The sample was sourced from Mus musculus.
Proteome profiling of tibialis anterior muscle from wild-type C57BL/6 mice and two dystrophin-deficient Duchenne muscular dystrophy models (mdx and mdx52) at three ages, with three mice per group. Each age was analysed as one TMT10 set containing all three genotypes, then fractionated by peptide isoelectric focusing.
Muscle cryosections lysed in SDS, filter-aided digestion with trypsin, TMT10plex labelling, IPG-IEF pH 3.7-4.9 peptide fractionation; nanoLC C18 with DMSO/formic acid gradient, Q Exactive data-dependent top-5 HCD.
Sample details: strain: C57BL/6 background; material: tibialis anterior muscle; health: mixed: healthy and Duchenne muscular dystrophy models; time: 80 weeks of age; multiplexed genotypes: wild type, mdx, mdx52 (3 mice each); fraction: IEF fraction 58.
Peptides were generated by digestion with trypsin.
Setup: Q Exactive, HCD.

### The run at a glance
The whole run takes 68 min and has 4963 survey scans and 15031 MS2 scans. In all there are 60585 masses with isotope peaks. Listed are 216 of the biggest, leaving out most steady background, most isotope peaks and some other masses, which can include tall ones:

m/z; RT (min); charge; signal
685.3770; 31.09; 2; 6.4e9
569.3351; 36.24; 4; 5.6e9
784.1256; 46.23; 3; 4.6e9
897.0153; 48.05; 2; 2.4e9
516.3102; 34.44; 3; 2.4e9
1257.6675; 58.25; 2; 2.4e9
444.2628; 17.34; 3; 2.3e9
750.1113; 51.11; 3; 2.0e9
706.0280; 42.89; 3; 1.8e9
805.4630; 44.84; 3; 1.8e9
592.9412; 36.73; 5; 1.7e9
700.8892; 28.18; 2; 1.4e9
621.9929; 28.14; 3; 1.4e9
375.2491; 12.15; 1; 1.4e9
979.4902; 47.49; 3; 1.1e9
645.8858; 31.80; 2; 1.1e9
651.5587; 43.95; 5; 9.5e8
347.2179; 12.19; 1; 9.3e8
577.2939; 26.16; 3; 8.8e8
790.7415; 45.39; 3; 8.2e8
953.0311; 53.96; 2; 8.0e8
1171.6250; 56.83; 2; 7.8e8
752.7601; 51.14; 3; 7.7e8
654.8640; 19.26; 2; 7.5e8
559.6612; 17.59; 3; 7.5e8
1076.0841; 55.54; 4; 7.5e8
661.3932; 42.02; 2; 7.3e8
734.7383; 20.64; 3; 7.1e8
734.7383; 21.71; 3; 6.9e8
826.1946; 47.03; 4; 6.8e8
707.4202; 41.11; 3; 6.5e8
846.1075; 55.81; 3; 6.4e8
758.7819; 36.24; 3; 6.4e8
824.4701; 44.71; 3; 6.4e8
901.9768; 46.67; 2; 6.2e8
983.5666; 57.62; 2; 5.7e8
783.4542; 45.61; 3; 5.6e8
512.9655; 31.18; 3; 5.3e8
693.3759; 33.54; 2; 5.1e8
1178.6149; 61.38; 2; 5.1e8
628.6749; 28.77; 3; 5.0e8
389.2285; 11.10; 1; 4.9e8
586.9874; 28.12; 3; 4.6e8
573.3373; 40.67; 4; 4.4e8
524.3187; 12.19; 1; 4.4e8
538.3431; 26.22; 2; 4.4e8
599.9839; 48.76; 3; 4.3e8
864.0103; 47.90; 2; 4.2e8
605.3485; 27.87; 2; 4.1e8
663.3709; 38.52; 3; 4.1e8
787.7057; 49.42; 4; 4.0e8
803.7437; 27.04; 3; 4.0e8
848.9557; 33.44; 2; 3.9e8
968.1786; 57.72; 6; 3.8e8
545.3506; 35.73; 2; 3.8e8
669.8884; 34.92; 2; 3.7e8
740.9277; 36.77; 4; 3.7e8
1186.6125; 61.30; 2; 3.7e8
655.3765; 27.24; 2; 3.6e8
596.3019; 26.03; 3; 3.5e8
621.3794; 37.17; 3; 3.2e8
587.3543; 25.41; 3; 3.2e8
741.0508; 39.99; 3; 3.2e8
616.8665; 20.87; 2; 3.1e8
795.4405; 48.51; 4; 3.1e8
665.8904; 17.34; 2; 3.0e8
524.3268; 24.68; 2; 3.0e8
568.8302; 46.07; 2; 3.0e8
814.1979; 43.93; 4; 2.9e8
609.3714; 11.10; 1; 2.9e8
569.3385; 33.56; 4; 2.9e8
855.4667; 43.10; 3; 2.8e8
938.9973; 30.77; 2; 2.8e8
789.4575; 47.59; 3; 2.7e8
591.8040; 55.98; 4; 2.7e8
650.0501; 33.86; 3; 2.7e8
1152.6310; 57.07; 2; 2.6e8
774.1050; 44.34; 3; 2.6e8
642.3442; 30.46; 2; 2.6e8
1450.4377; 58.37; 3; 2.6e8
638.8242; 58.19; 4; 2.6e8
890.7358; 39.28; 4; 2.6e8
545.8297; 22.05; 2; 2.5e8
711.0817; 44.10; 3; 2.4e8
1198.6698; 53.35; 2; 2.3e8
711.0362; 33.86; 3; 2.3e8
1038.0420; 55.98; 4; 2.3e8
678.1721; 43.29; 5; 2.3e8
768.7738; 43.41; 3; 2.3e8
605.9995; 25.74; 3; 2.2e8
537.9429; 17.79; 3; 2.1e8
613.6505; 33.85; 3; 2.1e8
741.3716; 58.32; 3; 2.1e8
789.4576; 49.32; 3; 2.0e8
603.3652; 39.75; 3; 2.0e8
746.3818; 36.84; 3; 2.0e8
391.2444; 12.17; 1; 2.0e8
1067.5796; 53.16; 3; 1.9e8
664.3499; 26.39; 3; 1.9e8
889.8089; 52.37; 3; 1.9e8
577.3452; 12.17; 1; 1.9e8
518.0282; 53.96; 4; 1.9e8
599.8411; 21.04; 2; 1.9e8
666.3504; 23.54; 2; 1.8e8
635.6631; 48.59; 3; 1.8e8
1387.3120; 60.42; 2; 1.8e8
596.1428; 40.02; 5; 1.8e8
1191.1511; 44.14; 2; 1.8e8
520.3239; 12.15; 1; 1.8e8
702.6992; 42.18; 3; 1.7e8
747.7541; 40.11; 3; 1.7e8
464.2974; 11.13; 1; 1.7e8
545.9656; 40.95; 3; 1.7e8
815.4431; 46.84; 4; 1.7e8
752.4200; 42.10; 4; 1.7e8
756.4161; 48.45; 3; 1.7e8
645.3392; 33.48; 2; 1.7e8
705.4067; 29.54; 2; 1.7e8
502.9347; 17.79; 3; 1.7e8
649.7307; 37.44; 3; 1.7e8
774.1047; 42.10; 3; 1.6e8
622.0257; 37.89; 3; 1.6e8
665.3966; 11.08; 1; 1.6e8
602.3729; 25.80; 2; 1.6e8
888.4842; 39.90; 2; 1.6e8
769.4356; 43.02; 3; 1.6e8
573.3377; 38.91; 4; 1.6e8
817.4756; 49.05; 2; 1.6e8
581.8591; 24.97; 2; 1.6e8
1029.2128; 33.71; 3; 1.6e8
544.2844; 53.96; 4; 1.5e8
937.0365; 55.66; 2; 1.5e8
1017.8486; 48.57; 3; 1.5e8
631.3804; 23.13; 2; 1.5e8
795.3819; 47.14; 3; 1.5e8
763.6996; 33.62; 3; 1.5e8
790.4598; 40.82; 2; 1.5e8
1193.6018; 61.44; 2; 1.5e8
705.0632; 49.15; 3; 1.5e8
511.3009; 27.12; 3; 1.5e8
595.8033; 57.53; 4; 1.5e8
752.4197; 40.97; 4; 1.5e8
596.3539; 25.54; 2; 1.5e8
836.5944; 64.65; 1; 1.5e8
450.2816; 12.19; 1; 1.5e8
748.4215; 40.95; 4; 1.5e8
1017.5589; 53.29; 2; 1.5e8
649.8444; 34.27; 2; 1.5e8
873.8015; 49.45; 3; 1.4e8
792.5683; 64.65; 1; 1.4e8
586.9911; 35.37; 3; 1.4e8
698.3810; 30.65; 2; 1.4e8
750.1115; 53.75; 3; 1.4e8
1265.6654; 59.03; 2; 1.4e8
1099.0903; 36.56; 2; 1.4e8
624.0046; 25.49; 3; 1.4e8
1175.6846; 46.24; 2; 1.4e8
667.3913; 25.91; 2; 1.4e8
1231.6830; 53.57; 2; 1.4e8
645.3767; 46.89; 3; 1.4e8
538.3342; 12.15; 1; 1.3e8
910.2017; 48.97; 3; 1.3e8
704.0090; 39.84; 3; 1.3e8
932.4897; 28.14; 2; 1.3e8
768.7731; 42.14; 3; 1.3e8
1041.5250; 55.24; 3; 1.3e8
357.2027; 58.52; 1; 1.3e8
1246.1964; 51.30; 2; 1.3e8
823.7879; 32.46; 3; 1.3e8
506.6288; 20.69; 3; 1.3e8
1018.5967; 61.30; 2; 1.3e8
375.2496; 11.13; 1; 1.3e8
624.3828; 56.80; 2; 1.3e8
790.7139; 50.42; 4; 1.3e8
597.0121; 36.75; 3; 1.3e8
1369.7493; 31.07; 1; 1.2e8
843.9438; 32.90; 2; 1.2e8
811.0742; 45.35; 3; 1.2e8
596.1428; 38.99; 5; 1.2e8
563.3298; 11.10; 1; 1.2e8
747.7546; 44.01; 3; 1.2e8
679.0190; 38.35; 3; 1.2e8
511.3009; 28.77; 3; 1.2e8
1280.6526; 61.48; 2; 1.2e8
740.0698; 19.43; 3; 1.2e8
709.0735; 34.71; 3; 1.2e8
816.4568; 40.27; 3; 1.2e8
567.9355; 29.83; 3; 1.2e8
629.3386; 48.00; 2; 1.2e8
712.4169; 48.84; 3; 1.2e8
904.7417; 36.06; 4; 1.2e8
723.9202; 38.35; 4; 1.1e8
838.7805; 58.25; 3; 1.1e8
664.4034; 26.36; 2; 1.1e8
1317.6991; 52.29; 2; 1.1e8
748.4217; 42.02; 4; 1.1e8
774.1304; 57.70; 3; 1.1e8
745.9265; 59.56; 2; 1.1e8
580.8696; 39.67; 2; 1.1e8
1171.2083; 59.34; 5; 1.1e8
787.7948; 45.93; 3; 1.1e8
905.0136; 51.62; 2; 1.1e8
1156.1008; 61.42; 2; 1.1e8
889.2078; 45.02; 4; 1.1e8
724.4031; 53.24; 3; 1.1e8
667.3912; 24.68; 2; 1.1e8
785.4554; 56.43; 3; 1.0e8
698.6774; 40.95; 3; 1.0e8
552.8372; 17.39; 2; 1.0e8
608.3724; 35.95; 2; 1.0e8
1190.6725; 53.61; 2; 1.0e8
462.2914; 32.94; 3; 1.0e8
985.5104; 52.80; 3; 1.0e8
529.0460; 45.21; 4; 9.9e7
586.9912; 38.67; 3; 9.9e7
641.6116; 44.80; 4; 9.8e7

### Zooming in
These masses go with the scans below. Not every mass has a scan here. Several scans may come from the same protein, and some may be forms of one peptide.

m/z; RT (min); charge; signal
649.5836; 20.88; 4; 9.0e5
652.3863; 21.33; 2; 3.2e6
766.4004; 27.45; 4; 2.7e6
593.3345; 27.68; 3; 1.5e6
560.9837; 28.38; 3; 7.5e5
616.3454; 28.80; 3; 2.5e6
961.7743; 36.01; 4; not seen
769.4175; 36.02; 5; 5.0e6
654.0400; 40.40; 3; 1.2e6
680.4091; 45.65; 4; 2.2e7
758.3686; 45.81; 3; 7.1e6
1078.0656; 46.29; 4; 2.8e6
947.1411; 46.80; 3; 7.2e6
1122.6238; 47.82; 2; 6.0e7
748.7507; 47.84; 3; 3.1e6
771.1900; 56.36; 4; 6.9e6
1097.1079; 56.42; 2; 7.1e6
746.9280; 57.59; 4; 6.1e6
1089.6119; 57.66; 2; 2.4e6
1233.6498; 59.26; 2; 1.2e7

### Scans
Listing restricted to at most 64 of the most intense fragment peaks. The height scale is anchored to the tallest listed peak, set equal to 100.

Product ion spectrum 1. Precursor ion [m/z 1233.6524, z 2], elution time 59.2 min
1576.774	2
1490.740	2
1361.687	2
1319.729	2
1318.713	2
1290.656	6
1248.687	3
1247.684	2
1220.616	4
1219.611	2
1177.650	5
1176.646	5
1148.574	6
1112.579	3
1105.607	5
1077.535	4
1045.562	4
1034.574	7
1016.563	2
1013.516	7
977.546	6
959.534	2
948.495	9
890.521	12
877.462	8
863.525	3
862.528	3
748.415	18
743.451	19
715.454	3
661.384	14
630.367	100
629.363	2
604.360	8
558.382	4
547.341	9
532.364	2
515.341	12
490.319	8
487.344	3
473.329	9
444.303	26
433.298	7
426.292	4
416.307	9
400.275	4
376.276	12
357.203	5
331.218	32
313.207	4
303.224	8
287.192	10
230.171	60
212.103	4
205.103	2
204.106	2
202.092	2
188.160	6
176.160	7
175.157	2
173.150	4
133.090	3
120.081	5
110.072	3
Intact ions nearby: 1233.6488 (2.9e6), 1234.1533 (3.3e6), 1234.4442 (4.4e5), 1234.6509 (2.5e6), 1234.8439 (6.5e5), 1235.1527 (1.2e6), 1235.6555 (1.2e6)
First choice: [TMT6plex]-TLADLFSGAAAAAEAESGGGGGK[TMT6plex]
P(correct): 75%
Close rivals: something else (25%)
Labelled peaks: 630.37 (b4), 230.17 (intact tag), 331.22 (b1), 444.30 (b2), 743.45 (b5), 748.42 (y7), 661.38 (y6), 515.34 (b3), 890.52 (b6), 376.28 (y1), 547.34 (y4), 416.31 (a2), 948.50 (y9), 604.36 (y5), 490.32 (y3), 877.46 (y8), 303.22 (a1), 1034.57 (b8), 433.30 (y2), 1148.57 (y11), 977.55 (b7), 1290.66 (y13), 120.08 (F immonium), 1177.65 (b10 isotope), 1105.61 (b9), 1176.65 (b10), 426.29 (b2-H2O), 1077.54 (y10), 863.53 (a6 isotope), 715.45 (a5), 862.53 (a6), 487.34 (a3), 1016.56 (b8-H2O), 1318.71 (b12), 1247.68 (b11), 959.53 (b7-H2O), 1219.61 (y12), 1361.69 (y14), 1576.77 (y17)

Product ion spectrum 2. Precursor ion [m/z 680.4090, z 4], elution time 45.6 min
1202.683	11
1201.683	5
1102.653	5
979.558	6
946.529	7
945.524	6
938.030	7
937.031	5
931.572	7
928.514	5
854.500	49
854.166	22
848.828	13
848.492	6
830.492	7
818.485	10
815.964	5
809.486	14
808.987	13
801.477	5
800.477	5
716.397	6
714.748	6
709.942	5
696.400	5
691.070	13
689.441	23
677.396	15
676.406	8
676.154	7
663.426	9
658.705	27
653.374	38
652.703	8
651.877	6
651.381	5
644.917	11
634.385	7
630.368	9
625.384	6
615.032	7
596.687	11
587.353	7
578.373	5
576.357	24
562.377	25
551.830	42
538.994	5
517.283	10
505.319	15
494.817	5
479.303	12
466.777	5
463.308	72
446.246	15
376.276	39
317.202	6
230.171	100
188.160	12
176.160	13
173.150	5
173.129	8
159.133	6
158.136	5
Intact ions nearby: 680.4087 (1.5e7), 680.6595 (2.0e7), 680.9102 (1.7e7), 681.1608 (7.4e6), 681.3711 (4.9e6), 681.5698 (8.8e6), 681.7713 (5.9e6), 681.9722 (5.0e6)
First choice: unknown

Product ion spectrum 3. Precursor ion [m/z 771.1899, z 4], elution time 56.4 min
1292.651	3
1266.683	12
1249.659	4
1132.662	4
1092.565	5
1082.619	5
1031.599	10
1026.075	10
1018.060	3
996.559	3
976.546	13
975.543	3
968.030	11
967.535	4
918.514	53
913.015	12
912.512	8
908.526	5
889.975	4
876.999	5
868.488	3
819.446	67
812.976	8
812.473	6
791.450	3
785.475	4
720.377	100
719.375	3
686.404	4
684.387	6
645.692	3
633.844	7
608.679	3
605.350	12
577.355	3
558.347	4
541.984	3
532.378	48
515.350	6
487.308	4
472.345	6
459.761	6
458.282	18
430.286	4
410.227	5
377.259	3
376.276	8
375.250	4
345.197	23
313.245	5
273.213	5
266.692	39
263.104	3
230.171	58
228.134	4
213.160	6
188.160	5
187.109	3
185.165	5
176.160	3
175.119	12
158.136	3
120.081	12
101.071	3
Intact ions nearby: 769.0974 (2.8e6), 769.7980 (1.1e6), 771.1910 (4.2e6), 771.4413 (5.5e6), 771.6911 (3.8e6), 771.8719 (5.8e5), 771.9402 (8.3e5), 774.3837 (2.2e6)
First choice: [TMT6plex]-DLFDVVIVQAEK[TMT6plex]PNFFNDK[TMT6plex]R
P(correct): 99%
Close rivals: none
Labelled peaks: 720.38 (b4), 819.45 (b5), 230.17 (intact tag), 918.51 (b6), 532.38 (y2), 266.69 (y2++), 345.20 (b1), 458.28 (b2), 976.55 (y12++), 1266.68 (y8), 913.02 (y11++ isotope), 175.12 (y1), 120.08 (F immonium), 605.35 (b3), 968.03 (y12-NH3++), 1031.60 (b7), 1026.08 (y13++), 912.51 (y11++), 812.98 (y9++ isotope), 633.84 (y8++), 812.47 (y9++), 515.35 (y2-NH3), 213.16 (int(VI)), 684.39 (y13+++), 877.00 (y10++), 185.17 (int(VI-CO)), 1082.62 (y14++), 1249.66 (y8-NH3), 487.31 (int(EK[TMT6plex])), 967.54 (y12-H2O++), 430.29 (a2), 558.35 (int(AEK[TMT6plex])), 686.40 (int(QAEK[TMT6plex])), 228.13 (int(VQ)), 577.36 (a3), 791.45 (a5), 101.07 (Q immonium), 541.98 (y9+++), 263.10 (int(FD)), 608.68 (y11+++), 868.49 (y10-NH3++)

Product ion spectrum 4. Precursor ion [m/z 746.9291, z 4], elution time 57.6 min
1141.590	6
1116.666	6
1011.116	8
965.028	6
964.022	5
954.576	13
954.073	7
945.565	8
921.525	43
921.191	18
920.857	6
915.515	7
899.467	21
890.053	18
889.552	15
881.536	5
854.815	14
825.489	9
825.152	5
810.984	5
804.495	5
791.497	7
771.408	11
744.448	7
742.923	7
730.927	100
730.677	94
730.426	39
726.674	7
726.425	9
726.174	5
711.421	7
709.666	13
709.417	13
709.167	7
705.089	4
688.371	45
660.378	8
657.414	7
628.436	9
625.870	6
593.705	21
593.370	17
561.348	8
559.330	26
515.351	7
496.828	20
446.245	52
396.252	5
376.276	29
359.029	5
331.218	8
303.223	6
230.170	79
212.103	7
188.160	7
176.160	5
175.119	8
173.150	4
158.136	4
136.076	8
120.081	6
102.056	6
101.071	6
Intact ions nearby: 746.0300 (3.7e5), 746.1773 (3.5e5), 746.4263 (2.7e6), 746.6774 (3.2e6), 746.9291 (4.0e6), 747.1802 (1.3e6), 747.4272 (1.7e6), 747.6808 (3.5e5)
First choice: [TMT6plex]-TDLEM[Oxidation]QIEGLK[TMT6plex]EELAYLRK[TMT6plex] isolated at M+2
P(correct): 90%
Close rivals: none
Labelled peaks: 730.93 (prec-CH4SO++++ 2nd isotope), 730.68 (prec-CH4SO++++ isotope), 230.17 (intact tag), 446.25 (b2), 688.37 (b4), 730.43 (prec-CH4SO++++), 376.28 (y1), 559.33 (b3), 593.71 (y11+++ isotope), 899.47 (b6-CH4SO), 496.83 (y6++), 890.05 (y11++ isotope), 593.37 (y11+++), 889.55 (y11++), 954.58 (y12++ isotope), 771.41 (b5-CH4SO), 628.44 (y3-NH3), 561.35 (y7++), 331.22 (b1), 945.57 (y12-NH3++), 660.38 (a4), 136.08 (Y immonium), 954.07 (y12++), 515.35 (y2-NH3), 791.50 (y4-NH3), 657.41 (int(EGLK[TMT6plex])), 101.07 (Q immonium), 303.22 (a1), 1141.59 (b8-CH4SO), 102.06 (E immonium), 625.87 (y8++), 396.25 (y4-NH3++), 804.50 (y9++)

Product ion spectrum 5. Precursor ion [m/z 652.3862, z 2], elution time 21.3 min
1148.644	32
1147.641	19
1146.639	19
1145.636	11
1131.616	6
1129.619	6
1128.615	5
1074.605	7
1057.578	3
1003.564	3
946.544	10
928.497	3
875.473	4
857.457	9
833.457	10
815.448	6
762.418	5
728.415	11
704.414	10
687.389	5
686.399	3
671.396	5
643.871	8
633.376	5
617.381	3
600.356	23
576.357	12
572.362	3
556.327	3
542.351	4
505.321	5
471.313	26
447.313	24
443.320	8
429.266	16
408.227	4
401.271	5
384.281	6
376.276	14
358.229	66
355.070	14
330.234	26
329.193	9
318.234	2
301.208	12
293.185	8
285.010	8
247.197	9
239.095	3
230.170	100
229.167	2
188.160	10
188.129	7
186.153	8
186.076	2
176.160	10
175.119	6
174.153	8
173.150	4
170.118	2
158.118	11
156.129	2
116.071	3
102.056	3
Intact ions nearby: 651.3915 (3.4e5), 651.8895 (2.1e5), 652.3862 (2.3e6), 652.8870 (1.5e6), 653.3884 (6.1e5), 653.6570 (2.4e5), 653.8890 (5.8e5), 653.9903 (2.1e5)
First choice: [TMT6plex]-GALEQEAK[TMT6plex]
P(correct): 90%
Close rivals: none
Labelled peaks: 230.17 (intact tag), 358.23 (b2), 471.31 (b3), 330.23 (a2), 447.31 (y2), 600.36 (b4), 376.28 (y1), 576.36 (y3), 728.42 (b5), 704.41 (y4), 833.46 (y5), 946.54 (y6), 857.46 (b6), 443.32 (a3), 643.87 (prec-NH3++), 815.45 (y5-H2O), 687.39 (y4-NH3), 408.23 (y5-H2O++), 572.36 (a4), 928.50 (b7), 686.40 (y4-H2O), 102.06 (E immonium)

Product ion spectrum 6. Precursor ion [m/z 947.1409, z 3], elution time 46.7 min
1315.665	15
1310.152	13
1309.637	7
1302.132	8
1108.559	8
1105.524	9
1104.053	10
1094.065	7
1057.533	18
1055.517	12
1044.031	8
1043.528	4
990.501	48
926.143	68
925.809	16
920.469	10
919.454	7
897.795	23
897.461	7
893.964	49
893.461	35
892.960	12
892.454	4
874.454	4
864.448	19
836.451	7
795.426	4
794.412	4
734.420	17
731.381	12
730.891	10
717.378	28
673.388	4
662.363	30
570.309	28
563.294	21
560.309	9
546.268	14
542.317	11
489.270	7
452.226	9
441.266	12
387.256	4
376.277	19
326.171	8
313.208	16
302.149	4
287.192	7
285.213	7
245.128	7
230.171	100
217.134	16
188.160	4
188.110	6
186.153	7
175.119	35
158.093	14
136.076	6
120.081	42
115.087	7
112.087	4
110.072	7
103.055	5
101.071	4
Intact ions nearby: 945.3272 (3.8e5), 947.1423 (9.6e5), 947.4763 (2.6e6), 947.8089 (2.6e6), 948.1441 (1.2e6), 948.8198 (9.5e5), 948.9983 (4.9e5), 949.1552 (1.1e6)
First choice: [TMT6plex]-M[Oxidation]QEFFQPASGRPLDAQEVPFGSR
P(correct): 90%
Close rivals: none
Labelled peaks: 230.17 (intact tag), 990.50 (y9), 120.08 (F immonium), 175.12 (y1), 662.36 (y6), 717.38 (b4-CH4SO), 570.31 (b3-CH4SO), 563.29 (y5), 864.45 (b5-CH4SO), 925.81 (prec-CH4SO+++), 1315.67 (y12), 158.09 (y1-NH3), 546.27 (y5-NH3), 441.27 (b2-CH4SO), 1105.52 (y10), 326.17 (int(PLD)), 245.13 (y2-NH3), 101.07 (Q immonium), 112.09 (R-NH3 immonium), 892.45 (y17++), 302.15 (y3-NH3)

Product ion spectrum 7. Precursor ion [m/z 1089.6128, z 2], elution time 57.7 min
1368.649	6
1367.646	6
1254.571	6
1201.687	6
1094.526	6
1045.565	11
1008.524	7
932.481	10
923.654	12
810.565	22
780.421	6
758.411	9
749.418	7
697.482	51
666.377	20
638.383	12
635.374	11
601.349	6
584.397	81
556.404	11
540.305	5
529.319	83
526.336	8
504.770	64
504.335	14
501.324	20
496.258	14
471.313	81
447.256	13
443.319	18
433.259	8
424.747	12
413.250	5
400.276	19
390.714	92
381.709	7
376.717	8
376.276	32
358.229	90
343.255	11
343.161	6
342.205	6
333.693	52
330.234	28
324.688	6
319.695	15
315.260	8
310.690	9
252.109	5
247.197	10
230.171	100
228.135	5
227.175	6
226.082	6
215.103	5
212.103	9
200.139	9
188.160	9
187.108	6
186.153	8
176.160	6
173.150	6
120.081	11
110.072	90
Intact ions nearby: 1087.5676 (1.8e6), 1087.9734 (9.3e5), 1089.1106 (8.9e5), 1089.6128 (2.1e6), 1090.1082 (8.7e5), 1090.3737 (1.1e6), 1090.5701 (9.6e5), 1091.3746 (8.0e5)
First choice: [TMT6plex]-QLLLLLC[Carbamidomethyl]SEENMQK[TMT6plex] isolated at M+1
P(correct): 99%
Close rivals: none
Labelled peaks: 230.17 (intact tag), 358.23 (b1), 471.31 (b2), 584.40 (b3), 697.48 (b4), 376.28 (y1), 330.23 (a1), 810.57 (b5), 443.32 (a2), 504.34 (y2), 923.65 (b6), 556.40 (a3), 635.37 (y3), 749.42 (y4), 1368.65 (y9 isotope), 1094.53 (y7), 1367.65 (y9), 1254.57 (y8)

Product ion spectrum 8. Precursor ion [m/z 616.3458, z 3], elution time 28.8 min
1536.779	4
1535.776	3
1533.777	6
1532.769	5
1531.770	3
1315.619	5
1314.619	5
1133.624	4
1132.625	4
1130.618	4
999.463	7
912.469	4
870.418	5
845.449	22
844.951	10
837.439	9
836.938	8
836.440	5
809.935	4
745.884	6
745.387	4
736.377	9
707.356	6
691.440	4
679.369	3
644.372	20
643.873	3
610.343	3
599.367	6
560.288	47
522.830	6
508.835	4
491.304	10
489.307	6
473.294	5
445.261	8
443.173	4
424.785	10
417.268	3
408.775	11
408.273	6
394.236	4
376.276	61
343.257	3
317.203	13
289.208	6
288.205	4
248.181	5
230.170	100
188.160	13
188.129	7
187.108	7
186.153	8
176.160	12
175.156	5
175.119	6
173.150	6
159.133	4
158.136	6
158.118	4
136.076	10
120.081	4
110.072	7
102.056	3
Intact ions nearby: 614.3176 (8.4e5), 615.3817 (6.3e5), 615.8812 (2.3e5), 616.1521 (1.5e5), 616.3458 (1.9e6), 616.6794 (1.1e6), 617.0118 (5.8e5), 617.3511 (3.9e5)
First choice: [TMT6plex]-SQDFYEK[TMT6plex]DK[TMT6plex]
P(correct): 99%
Close rivals: none
Labelled peaks: 230.17 (intact tag), 376.28 (y1), 560.29 (b3), 644.37 (y6++), 317.20 (b1), 424.79 (y3++), 491.30 (y2), 136.08 (Y immonium), 736.38 (b8++), 445.26 (b2), 999.46 (b6), 289.21 (a1), 707.36 (b4), 489.31 (y4++), 473.29 (y2-H2O), 870.42 (b5), 120.08 (F immonium), 610.34 (prec-H2O+++), 102.06 (E immonium), 417.27 (a2)

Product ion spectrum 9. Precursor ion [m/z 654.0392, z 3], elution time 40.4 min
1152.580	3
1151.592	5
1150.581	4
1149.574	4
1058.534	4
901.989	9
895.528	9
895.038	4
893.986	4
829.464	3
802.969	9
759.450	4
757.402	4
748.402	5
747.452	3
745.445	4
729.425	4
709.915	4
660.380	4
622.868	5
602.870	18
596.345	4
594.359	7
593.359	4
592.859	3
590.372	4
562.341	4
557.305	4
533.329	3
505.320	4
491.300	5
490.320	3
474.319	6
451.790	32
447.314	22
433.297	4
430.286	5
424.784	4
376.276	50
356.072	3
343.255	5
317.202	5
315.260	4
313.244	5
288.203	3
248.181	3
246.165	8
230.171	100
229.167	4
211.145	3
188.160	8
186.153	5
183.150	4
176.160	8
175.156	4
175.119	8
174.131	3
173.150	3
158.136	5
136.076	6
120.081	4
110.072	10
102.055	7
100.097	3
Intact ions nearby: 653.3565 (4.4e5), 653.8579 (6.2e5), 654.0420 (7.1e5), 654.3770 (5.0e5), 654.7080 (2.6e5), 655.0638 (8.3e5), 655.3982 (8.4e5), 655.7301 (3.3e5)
First choice: [TMT6plex]-SLK[TMT6plex]DFYGEDAK[TMT6plex]
P(correct): 99%
Close rivals: none
Labelled peaks: 230.17 (intact tag), 376.28 (y1), 451.79 (b4++), 447.31 (y2), 102.06 (E immonium), 136.08 (Y immonium), 317.20 (b1), 748.40 (y5), 430.29 (b2), 757.40 (b9++), 562.34 (y3), 1058.53 (y7), 120.08 (F immonium)

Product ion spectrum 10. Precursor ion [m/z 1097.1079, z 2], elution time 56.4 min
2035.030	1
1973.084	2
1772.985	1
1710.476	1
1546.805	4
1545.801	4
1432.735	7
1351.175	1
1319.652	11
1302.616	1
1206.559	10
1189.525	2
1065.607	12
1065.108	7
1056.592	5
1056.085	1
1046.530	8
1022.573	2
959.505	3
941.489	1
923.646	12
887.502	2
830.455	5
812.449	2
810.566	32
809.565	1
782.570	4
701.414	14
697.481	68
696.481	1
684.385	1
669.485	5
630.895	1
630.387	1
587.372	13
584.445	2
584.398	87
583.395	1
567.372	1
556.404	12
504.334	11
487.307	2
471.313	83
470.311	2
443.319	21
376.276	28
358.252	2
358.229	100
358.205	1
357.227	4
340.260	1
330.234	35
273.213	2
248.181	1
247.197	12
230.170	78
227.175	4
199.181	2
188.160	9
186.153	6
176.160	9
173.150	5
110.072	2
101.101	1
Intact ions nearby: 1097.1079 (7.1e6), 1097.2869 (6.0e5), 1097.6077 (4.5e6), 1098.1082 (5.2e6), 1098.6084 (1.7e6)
First choice: [TMT6plex]-QLLLLLC[Carbamidomethyl]SEENM[Oxidation]QK[TMT6plex]
P(correct): 99%
Close rivals: none
Labelled peaks: 358.23 (b1), 584.40 (b3), 471.31 (b2), 230.17 (intact tag), 697.48 (b4), 330.23 (a1), 810.57 (b5), 376.28 (y1), 443.32 (a2), 701.41 (y4-CH4SO), 587.37 (y3-CH4SO), 556.40 (a3), 923.65 (b6), 1065.61 (prec-CH4SO++ isotope), 1319.65 (y9-CH4SO), 504.33 (y2), 1206.56 (y8-CH4SO), 1046.53 (y7-CH4SO), 1065.11 (prec-CH4SO++), 1432.74 (y10-CH4SO), 669.49 (a4), 830.46 (y5-CH4SO), 227.18 (int(LL)), 782.57 (a5), 959.51 (y6-CH4SO), 199.18 (int(LL-CO)), 487.31 (y2-NH3), 567.37 (b3-NH3), 340.26 (int(LLL))

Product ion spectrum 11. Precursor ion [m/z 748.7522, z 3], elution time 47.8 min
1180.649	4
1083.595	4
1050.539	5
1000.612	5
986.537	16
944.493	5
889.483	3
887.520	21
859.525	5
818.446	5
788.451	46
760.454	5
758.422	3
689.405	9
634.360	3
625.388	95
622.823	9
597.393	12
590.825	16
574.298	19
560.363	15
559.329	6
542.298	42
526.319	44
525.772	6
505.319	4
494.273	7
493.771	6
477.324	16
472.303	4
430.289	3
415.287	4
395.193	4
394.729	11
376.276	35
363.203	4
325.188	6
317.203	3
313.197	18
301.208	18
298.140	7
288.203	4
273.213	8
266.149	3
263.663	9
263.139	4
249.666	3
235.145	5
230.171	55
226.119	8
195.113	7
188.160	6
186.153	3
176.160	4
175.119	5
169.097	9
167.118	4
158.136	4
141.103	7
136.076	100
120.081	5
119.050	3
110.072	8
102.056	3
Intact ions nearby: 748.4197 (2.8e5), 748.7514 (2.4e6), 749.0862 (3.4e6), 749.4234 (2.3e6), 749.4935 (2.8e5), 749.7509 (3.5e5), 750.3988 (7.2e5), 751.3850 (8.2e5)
First choice: [TMT6plex]-APQVYVLPPPAEEM[Oxidation]TK[TMT6plex]
P(correct): 99%
Close rivals: none
Labelled peaks: 136.08 (Y immonium), 625.39 (b4), 230.17 (intact tag), 788.45 (b5), 526.32 (b3), 542.30 (y8-CH4SO++), 376.28 (y1), 887.52 (b6), 574.30 (y8++), 301.21 (b1), 477.32 (y2), 986.54 (y7-CH4SO), 590.83 (y9-CH4SO++), 560.36 (y3-CH4SO), 597.39 (a4), 689.41 (y4-CH4SO), 622.82 (y9++), 169.10 (int(PA)), 273.21 (a1), 226.12 (int(PQ)), 298.14 (int(PAE)), 195.11 (int(PP)), 141.10 (int(PA-CO)), 325.19 (int(PQV)), 493.77 (y7-CH4SO++), 525.77 (y7++), 1000.61 (b7), 760.45 (a5), 235.15 (int(VY-CO)), 1050.54 (y7), 818.45 (y5-CH4SO), 859.53 (a6), 1180.65 (y9-CH4SO), 1083.60 (y8-CH4SO), 395.19 (int(PPAE)), 167.12 (int(PP-CO)), 363.20 (int(PPPA)), 263.14 (int(VY)), 102.06 (E immonium), 266.15 (int(PPA)), 889.48 (y6-CH4SO)

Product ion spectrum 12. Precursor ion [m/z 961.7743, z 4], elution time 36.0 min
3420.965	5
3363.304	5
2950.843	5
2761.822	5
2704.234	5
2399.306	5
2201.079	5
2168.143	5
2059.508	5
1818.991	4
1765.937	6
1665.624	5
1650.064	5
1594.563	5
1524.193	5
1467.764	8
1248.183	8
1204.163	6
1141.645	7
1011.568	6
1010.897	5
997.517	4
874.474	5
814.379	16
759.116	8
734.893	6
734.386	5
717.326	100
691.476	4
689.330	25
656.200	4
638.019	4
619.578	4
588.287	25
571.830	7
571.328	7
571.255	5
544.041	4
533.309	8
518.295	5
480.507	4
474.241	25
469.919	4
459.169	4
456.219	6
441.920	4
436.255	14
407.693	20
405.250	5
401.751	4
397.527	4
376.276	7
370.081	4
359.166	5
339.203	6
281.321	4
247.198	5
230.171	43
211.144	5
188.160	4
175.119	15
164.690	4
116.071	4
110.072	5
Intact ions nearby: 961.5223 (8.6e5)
First choice: [TMT6plex]-EDNEPPPLQVSPTSK[TMT6plex]PTVPNDK[TMT6plex]HEEITR isolated at M+2
P(correct): 90%
Close rivals: none
Labelled peaks: 717.33 (b4), 230.17 (intact tag), 474.24 (b2), 689.33 (a4), 588.29 (b3), 814.38 (b5), 175.12 (y1), 436.26 (int(PPLQ)), 533.31 (int(PPPLQ)), 1467.76 (y10), 1141.65 (y7), 571.83 (y7++ isotope), 571.33 (y7++), 1204.16 (y17++), 734.89 (y10++ isotope), 339.20 (int(PLQ)), 571.26 (b3-NH3), 734.39 (y10++), 405.25 (int(PPPL)), 110.07 (H immonium), 874.47 (y13-NH3++), 518.30 (y4), 211.14 (int(PL))

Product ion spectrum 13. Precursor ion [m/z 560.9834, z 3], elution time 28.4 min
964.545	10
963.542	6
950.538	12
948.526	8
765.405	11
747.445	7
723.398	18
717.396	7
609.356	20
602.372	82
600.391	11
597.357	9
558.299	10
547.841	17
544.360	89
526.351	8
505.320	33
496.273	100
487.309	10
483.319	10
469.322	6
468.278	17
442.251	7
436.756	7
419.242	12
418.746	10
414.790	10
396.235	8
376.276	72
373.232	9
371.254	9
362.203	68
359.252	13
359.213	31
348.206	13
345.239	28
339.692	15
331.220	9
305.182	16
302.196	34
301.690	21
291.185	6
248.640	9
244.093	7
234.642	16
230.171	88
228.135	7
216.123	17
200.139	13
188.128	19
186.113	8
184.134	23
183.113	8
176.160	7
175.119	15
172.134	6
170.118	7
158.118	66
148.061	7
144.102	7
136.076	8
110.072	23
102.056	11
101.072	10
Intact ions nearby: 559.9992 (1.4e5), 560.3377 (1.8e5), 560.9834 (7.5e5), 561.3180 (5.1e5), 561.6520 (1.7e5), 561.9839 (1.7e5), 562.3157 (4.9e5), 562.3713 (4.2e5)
First choice: [TMT6plex]-EHLNIQDPEK[TMT6plex]
P(correct): 99%
Close rivals: none
Labelled peaks: 496.27 (b2), 230.17 (intact tag), 602.37 (y3), 376.28 (y1), 362.20 (b4++), 505.32 (y2), 359.21 (b1), 110.07 (H immonium), 301.69 (y3++), 609.36 (b3), 723.40 (b4), 468.28 (a2), 305.18 (b3++), 200.14 (int(LN-CO)), 359.25 (y1-NH3), 102.06 (E immonium), 101.07 (Q immonium), 487.31 (y2-H2O), 418.75 (b5++), 964.55 (b6), 248.64 (b2++), 331.22 (a1), 244.09 (int(QD)), 717.40 (y4), 228.14 (int(LN))

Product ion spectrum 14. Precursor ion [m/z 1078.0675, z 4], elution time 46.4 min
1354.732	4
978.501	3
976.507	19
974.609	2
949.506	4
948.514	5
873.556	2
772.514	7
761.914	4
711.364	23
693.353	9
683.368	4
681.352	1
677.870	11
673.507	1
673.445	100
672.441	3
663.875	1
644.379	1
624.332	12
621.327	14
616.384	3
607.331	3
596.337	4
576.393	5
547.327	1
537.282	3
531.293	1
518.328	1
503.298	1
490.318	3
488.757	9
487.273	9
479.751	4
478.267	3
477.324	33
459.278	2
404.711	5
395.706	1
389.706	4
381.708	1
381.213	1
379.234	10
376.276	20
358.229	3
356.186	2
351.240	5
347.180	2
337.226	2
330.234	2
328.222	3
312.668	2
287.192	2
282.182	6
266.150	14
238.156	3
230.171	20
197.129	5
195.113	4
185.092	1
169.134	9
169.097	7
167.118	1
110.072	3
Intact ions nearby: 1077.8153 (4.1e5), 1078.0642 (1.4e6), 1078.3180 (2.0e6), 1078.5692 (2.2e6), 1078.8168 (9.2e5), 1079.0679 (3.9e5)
First choice: [TMT6plex]-GAEHSPPAPPALPALMEEM[Oxidation]GK[TMT6plex]DTEASSSATTVPVTK[TMT6plex] isolated at M+1
P(correct): 70%
Close rivals: [TMT6plex]-GAEHSPPAPPALPALM[Oxidation]EEMGK[TMT6plex]DTEASSSATTVPVTK[TMT6plex] isolated at M+1 (30%)
The doubt is over which residue is modified.
Labelled peaks (top candidate): 673.45 (y4), 477.32 (y2), 711.36 (b5), 230.17 (intact tag), 376.28 (y1), 976.51 (b8), 266.15 (int(PPA)), 621.33 (b11++), 624.33 (b4), 677.87 (b12++), 379.23 (int(PPAL)), 487.27 (b3), 169.13 (int(VP-CO)), 488.76 (b8++), 693.35 (b5-H2O), 772.51 (y5), 169.10 (int(PA)), 282.18 (int(PAL)), 576.39 (y3), 948.51 (a8), 197.13 (int(VP)), 404.71 (b6++), 195.11 (int(PP)), 683.37 (a5), 761.91 (b14++), 479.75 (b8-H2O++), 596.34 (a4), 1354.73 (b12), 358.23 (b2), 328.22 (y4-H2O++), 537.28 (b9++), 110.07 (H immonium), 873.56 (y6), 459.28 (a3), 356.19 (b5++), 312.67 (b4++), 337.23 (y4++), 347.18 (b5-H2O++), 330.23 (a2), 974.61 (y7), 287.19 (b1), 395.71 (b6-H2O++), 167.12 (int(PP-CO)), 547.33 (int(PAPPAL)), 185.09 (int(SP)), 531.29 (int(PPAPPA))

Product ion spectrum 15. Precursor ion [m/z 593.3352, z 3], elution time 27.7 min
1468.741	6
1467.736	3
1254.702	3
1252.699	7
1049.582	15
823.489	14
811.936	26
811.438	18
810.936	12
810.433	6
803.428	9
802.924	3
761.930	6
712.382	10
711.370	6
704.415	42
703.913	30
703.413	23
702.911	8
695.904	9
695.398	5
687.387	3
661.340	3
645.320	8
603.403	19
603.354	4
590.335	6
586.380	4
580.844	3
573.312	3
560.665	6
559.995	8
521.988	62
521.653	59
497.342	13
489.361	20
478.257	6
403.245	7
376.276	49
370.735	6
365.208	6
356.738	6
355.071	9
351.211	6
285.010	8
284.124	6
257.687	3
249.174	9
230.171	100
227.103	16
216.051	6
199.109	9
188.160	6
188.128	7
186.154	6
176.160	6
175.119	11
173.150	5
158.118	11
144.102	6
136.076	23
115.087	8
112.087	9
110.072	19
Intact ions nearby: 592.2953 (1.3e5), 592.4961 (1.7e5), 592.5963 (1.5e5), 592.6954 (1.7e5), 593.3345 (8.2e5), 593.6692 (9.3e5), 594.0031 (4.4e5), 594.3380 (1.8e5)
First choice: [TMT6plex]-DK[Succinyl]RPEGYNLK[TMT6plex]
P(correct): 90%
Close rivals: none
Labelled peaks: 230.17 (intact tag), 376.28 (y1), 136.08 (Y immonium), 489.36 (y2), 603.40 (y3), 1049.58 (y7), 823.49 (y5), 712.38 (b3-NH3), 112.09 (R-NH3 immonium), 645.32 (b8++), 284.12 (int(PEG)), 478.26 (b5++), 365.21 (b3++), 586.38 (y3-NH3), 573.31 (b2)

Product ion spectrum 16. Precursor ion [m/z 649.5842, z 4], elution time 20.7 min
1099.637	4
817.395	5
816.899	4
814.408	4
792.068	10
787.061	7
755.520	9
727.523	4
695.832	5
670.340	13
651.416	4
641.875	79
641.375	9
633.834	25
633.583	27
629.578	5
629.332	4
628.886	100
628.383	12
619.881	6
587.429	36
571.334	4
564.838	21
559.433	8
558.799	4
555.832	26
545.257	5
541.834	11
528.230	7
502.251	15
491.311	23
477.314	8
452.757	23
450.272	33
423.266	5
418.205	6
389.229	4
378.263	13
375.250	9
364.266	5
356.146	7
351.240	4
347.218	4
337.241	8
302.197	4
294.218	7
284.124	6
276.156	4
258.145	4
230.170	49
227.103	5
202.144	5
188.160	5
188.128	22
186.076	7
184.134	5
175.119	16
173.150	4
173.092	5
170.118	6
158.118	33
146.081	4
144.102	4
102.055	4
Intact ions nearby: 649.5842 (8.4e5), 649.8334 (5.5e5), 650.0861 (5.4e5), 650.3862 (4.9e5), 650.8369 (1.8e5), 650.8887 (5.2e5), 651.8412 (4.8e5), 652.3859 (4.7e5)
First choice: [TMT6plex]-NK[TMT6plex]M[Oxidation]DLENC[Carbamidomethyl]PDK[TMT6plex]ENER
P(correct): 90%
Close rivals: none
Labelled peaks: 230.17 (intact tag), 633.58 (prec-CH4SO++++), 633.83 (prec-CH4SO++++ isotope), 452.76 (y5++), 175.12 (y1), 418.21 (y3), 695.83 (y9++), 817.40 (y11++ isotope), 816.90 (y11++), 558.80 (y7++), 351.24 (b2++), 102.06 (E immonium)

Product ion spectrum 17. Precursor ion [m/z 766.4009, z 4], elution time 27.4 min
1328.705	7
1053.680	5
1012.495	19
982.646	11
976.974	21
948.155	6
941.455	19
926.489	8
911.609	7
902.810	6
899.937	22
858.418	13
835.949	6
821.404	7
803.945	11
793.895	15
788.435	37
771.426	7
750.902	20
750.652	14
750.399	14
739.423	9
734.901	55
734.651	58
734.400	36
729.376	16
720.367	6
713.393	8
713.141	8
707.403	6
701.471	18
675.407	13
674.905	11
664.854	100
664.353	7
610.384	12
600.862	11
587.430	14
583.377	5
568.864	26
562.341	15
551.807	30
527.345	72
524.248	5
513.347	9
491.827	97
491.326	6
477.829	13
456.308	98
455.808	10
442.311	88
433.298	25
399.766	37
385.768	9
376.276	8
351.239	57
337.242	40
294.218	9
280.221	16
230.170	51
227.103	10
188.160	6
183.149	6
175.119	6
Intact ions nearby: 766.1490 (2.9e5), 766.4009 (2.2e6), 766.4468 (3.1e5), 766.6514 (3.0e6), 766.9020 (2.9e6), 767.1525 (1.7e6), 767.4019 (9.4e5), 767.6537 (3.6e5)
First choice: [TMT6plex]-K[TMT6plex]NPLAAM[Oxidation]M[Oxidation]EEEPESARPEEGK[TMT6plex]
P(correct): 99%
Close rivals: none
Labelled peaks: 664.85 (y10++), 456.31 (b4++), 491.83 (b5++), 527.35 (b6++), 351.24 (b2++), 230.17 (intact tag), 399.77 (b3++), 788.44 (y5), 551.81 (y8++), 433.30 (y2), 750.90 (prec-CH4SO++++ 2nd isotope), 701.47 (b2), 729.38 (y11++), 562.34 (y3), 793.90 (y12++), 587.43 (b1), 750.40 (prec-CH4SO++++), 750.65 (prec-CH4SO++++ isotope), 858.42 (y13++), 600.86 (b7++), 982.65 (b5), 227.10 (int(EP)), 294.22 (b1++), 376.28 (y1), 911.61 (b4), 1328.71 (y10), 720.37 (y11-H2O++), 1053.68 (b6)

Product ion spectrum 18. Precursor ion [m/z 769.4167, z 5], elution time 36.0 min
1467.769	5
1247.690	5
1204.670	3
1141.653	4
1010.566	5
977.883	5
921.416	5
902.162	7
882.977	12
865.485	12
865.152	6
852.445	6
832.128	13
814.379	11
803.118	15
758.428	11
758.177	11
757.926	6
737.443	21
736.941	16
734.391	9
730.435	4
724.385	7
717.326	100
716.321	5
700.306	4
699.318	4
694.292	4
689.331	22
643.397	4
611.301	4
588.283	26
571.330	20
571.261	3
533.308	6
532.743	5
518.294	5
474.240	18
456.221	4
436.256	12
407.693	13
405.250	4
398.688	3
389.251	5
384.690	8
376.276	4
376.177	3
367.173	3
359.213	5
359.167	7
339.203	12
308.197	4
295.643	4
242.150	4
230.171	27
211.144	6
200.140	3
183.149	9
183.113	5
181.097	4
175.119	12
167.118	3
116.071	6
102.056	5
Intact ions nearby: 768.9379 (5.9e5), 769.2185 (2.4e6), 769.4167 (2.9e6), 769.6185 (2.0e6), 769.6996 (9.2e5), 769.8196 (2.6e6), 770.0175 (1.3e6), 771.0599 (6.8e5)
First choice: [TMT6plex]-EDNEPPPLQVSPTSK[TMT6plex]PTVPNDK[TMT6plex]HEEITR isolated at M+1
P(correct): 85%
Close rivals: [TMT6plex]-EDNEPPPLQ[Deamidated]VSPTSK[TMT6plex]PTVPNDK[TMT6plex]HEEITR (15%)
Either deamidation, or the instrument picked a heavier isotope.
Labelled peaks (top candidate): 717.33 (b4), 230.17 (intact tag), 588.28 (b3), 689.33 (a4), 571.33 (y7++), 474.24 (b2), 803.12 (y17+++), 832.13 (y18+++), 339.20 (int(PLQ)), 436.26 (int(PPLQ)), 865.49 (y19+++ isotope), 175.12 (y1), 882.98 (y13++), 814.38 (b5), 734.39 (y10++), 183.15 (int(PL-CO)), 865.15 (y19+++), 533.31 (int(PPPLQ)), 211.14 (int(PL)), 389.25 (y3), 359.21 (b1), 1247.69 (y18++), 977.88 (y22+++), 102.06 (E immonium), 518.29 (y4), 1467.77 (y10), 308.20 (int(PPL)), 643.40 (int(PTSK[TMT6plex])), 699.32 (b4-H2O), 1141.65 (y7), 700.31 (b4-NH3), 242.15 (int(LQ)), 405.25 (int(PPPL)), 571.26 (b3-NH3)

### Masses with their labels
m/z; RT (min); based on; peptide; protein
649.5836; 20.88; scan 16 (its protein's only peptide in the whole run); [TMT6plex]-NK[TMT6plex]M[Oxidation]DLENC[Carbamidomethyl]PDK[TMT6plex]ENER; Limch1 (rests on one peptide)
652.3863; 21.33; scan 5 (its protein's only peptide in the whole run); [TMT6plex]-GALEQEAK[TMT6plex]; Pax9 (rests on one peptide)
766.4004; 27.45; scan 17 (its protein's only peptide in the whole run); [TMT6plex]-K[TMT6plex]NPLAAM[Oxidation]M[Oxidation]EEEPESARPEEGK[TMT6plex]; Stac3 (rests on one peptide)
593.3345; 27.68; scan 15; [TMT6plex]-DK[Succinyl]RPEGYNLK[TMT6plex]; Ppp2r2a (or a close relative)
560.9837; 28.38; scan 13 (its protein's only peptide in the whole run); [TMT6plex]-EHLNIQDPEK[TMT6plex]; Vipas39 (rests on one peptide)
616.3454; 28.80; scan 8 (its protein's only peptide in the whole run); [TMT6plex]-SQDFYEK[TMT6plex]DK[TMT6plex]; Ndufaf2 (rests on one peptide)
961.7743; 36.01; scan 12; [TMT6plex]-EDNEPPPLQVSPTSK[TMT6plex]PTVPNDK[TMT6plex]HEEITR isolated at M+2; Cmya5
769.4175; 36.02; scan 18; [TMT6plex]-EDNEPPPLQVSPTSK[TMT6plex]PTVPNDK[TMT6plex]HEEITR isolated at M+1; Cmya5
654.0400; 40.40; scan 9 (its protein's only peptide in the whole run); [TMT6plex]-SLK[TMT6plex]DFYGEDAK[TMT6plex]; Aldh3a1 (rests on one peptide)
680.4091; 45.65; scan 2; no label; -
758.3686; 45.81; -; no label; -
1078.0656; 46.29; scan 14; [TMT6plex]-GAEHSPPAPPALPALMEEM[Oxidation]GK[TMT6plex]DTEASSSATTVPVTK[TMT6plex] isolated at M+1 (site uncertain); a variant or close relative of Cmya5
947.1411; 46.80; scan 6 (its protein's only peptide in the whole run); [TMT6plex]-M[Oxidation]QEFFQPASGRPLDAQEVPFGSR; Lmod3 (rests on one peptide)
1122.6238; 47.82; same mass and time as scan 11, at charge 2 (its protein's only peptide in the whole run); [TMT6plex]-APQVYVLPPPAEEM[Oxidation]TK[TMT6plex]; Ig gamma-2A chain C region secreted form (P01864) (rests on one peptide)
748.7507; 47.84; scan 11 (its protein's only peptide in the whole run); [TMT6plex]-APQVYVLPPPAEEM[Oxidation]TK[TMT6plex]; Ig gamma-2A chain C region secreted form (P01864) (rests on one peptide)
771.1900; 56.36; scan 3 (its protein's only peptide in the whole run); [TMT6plex]-DLFDVVIVQAEK[TMT6plex]PNFFNDK[TMT6plex]R; Nt5dc3 (rests on one peptide)
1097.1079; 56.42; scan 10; [TMT6plex]-QLLLLLC[Carbamidomethyl]SEENM[Oxidation]QK[TMT6plex]; Lrpprc
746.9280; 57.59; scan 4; [TMT6plex]-TDLEM[Oxidation]QIEGLK[TMT6plex]EELAYLRK[TMT6plex] isolated at M+2; -
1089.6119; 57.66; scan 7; [TMT6plex]-QLLLLLC[Carbamidomethyl]SEENMQK[TMT6plex] isolated at M+1; Lrpprc
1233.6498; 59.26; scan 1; [TMT6plex]-TLADLFSGAAAAAEAESGGGGGK[TMT6plex] (uncertain); -

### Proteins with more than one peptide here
- Scans 12, 14 and 18: 2 peptides of Cardiomyopathy-associated protein 5 (Cmya5, Q70KF4) or of its close relatives.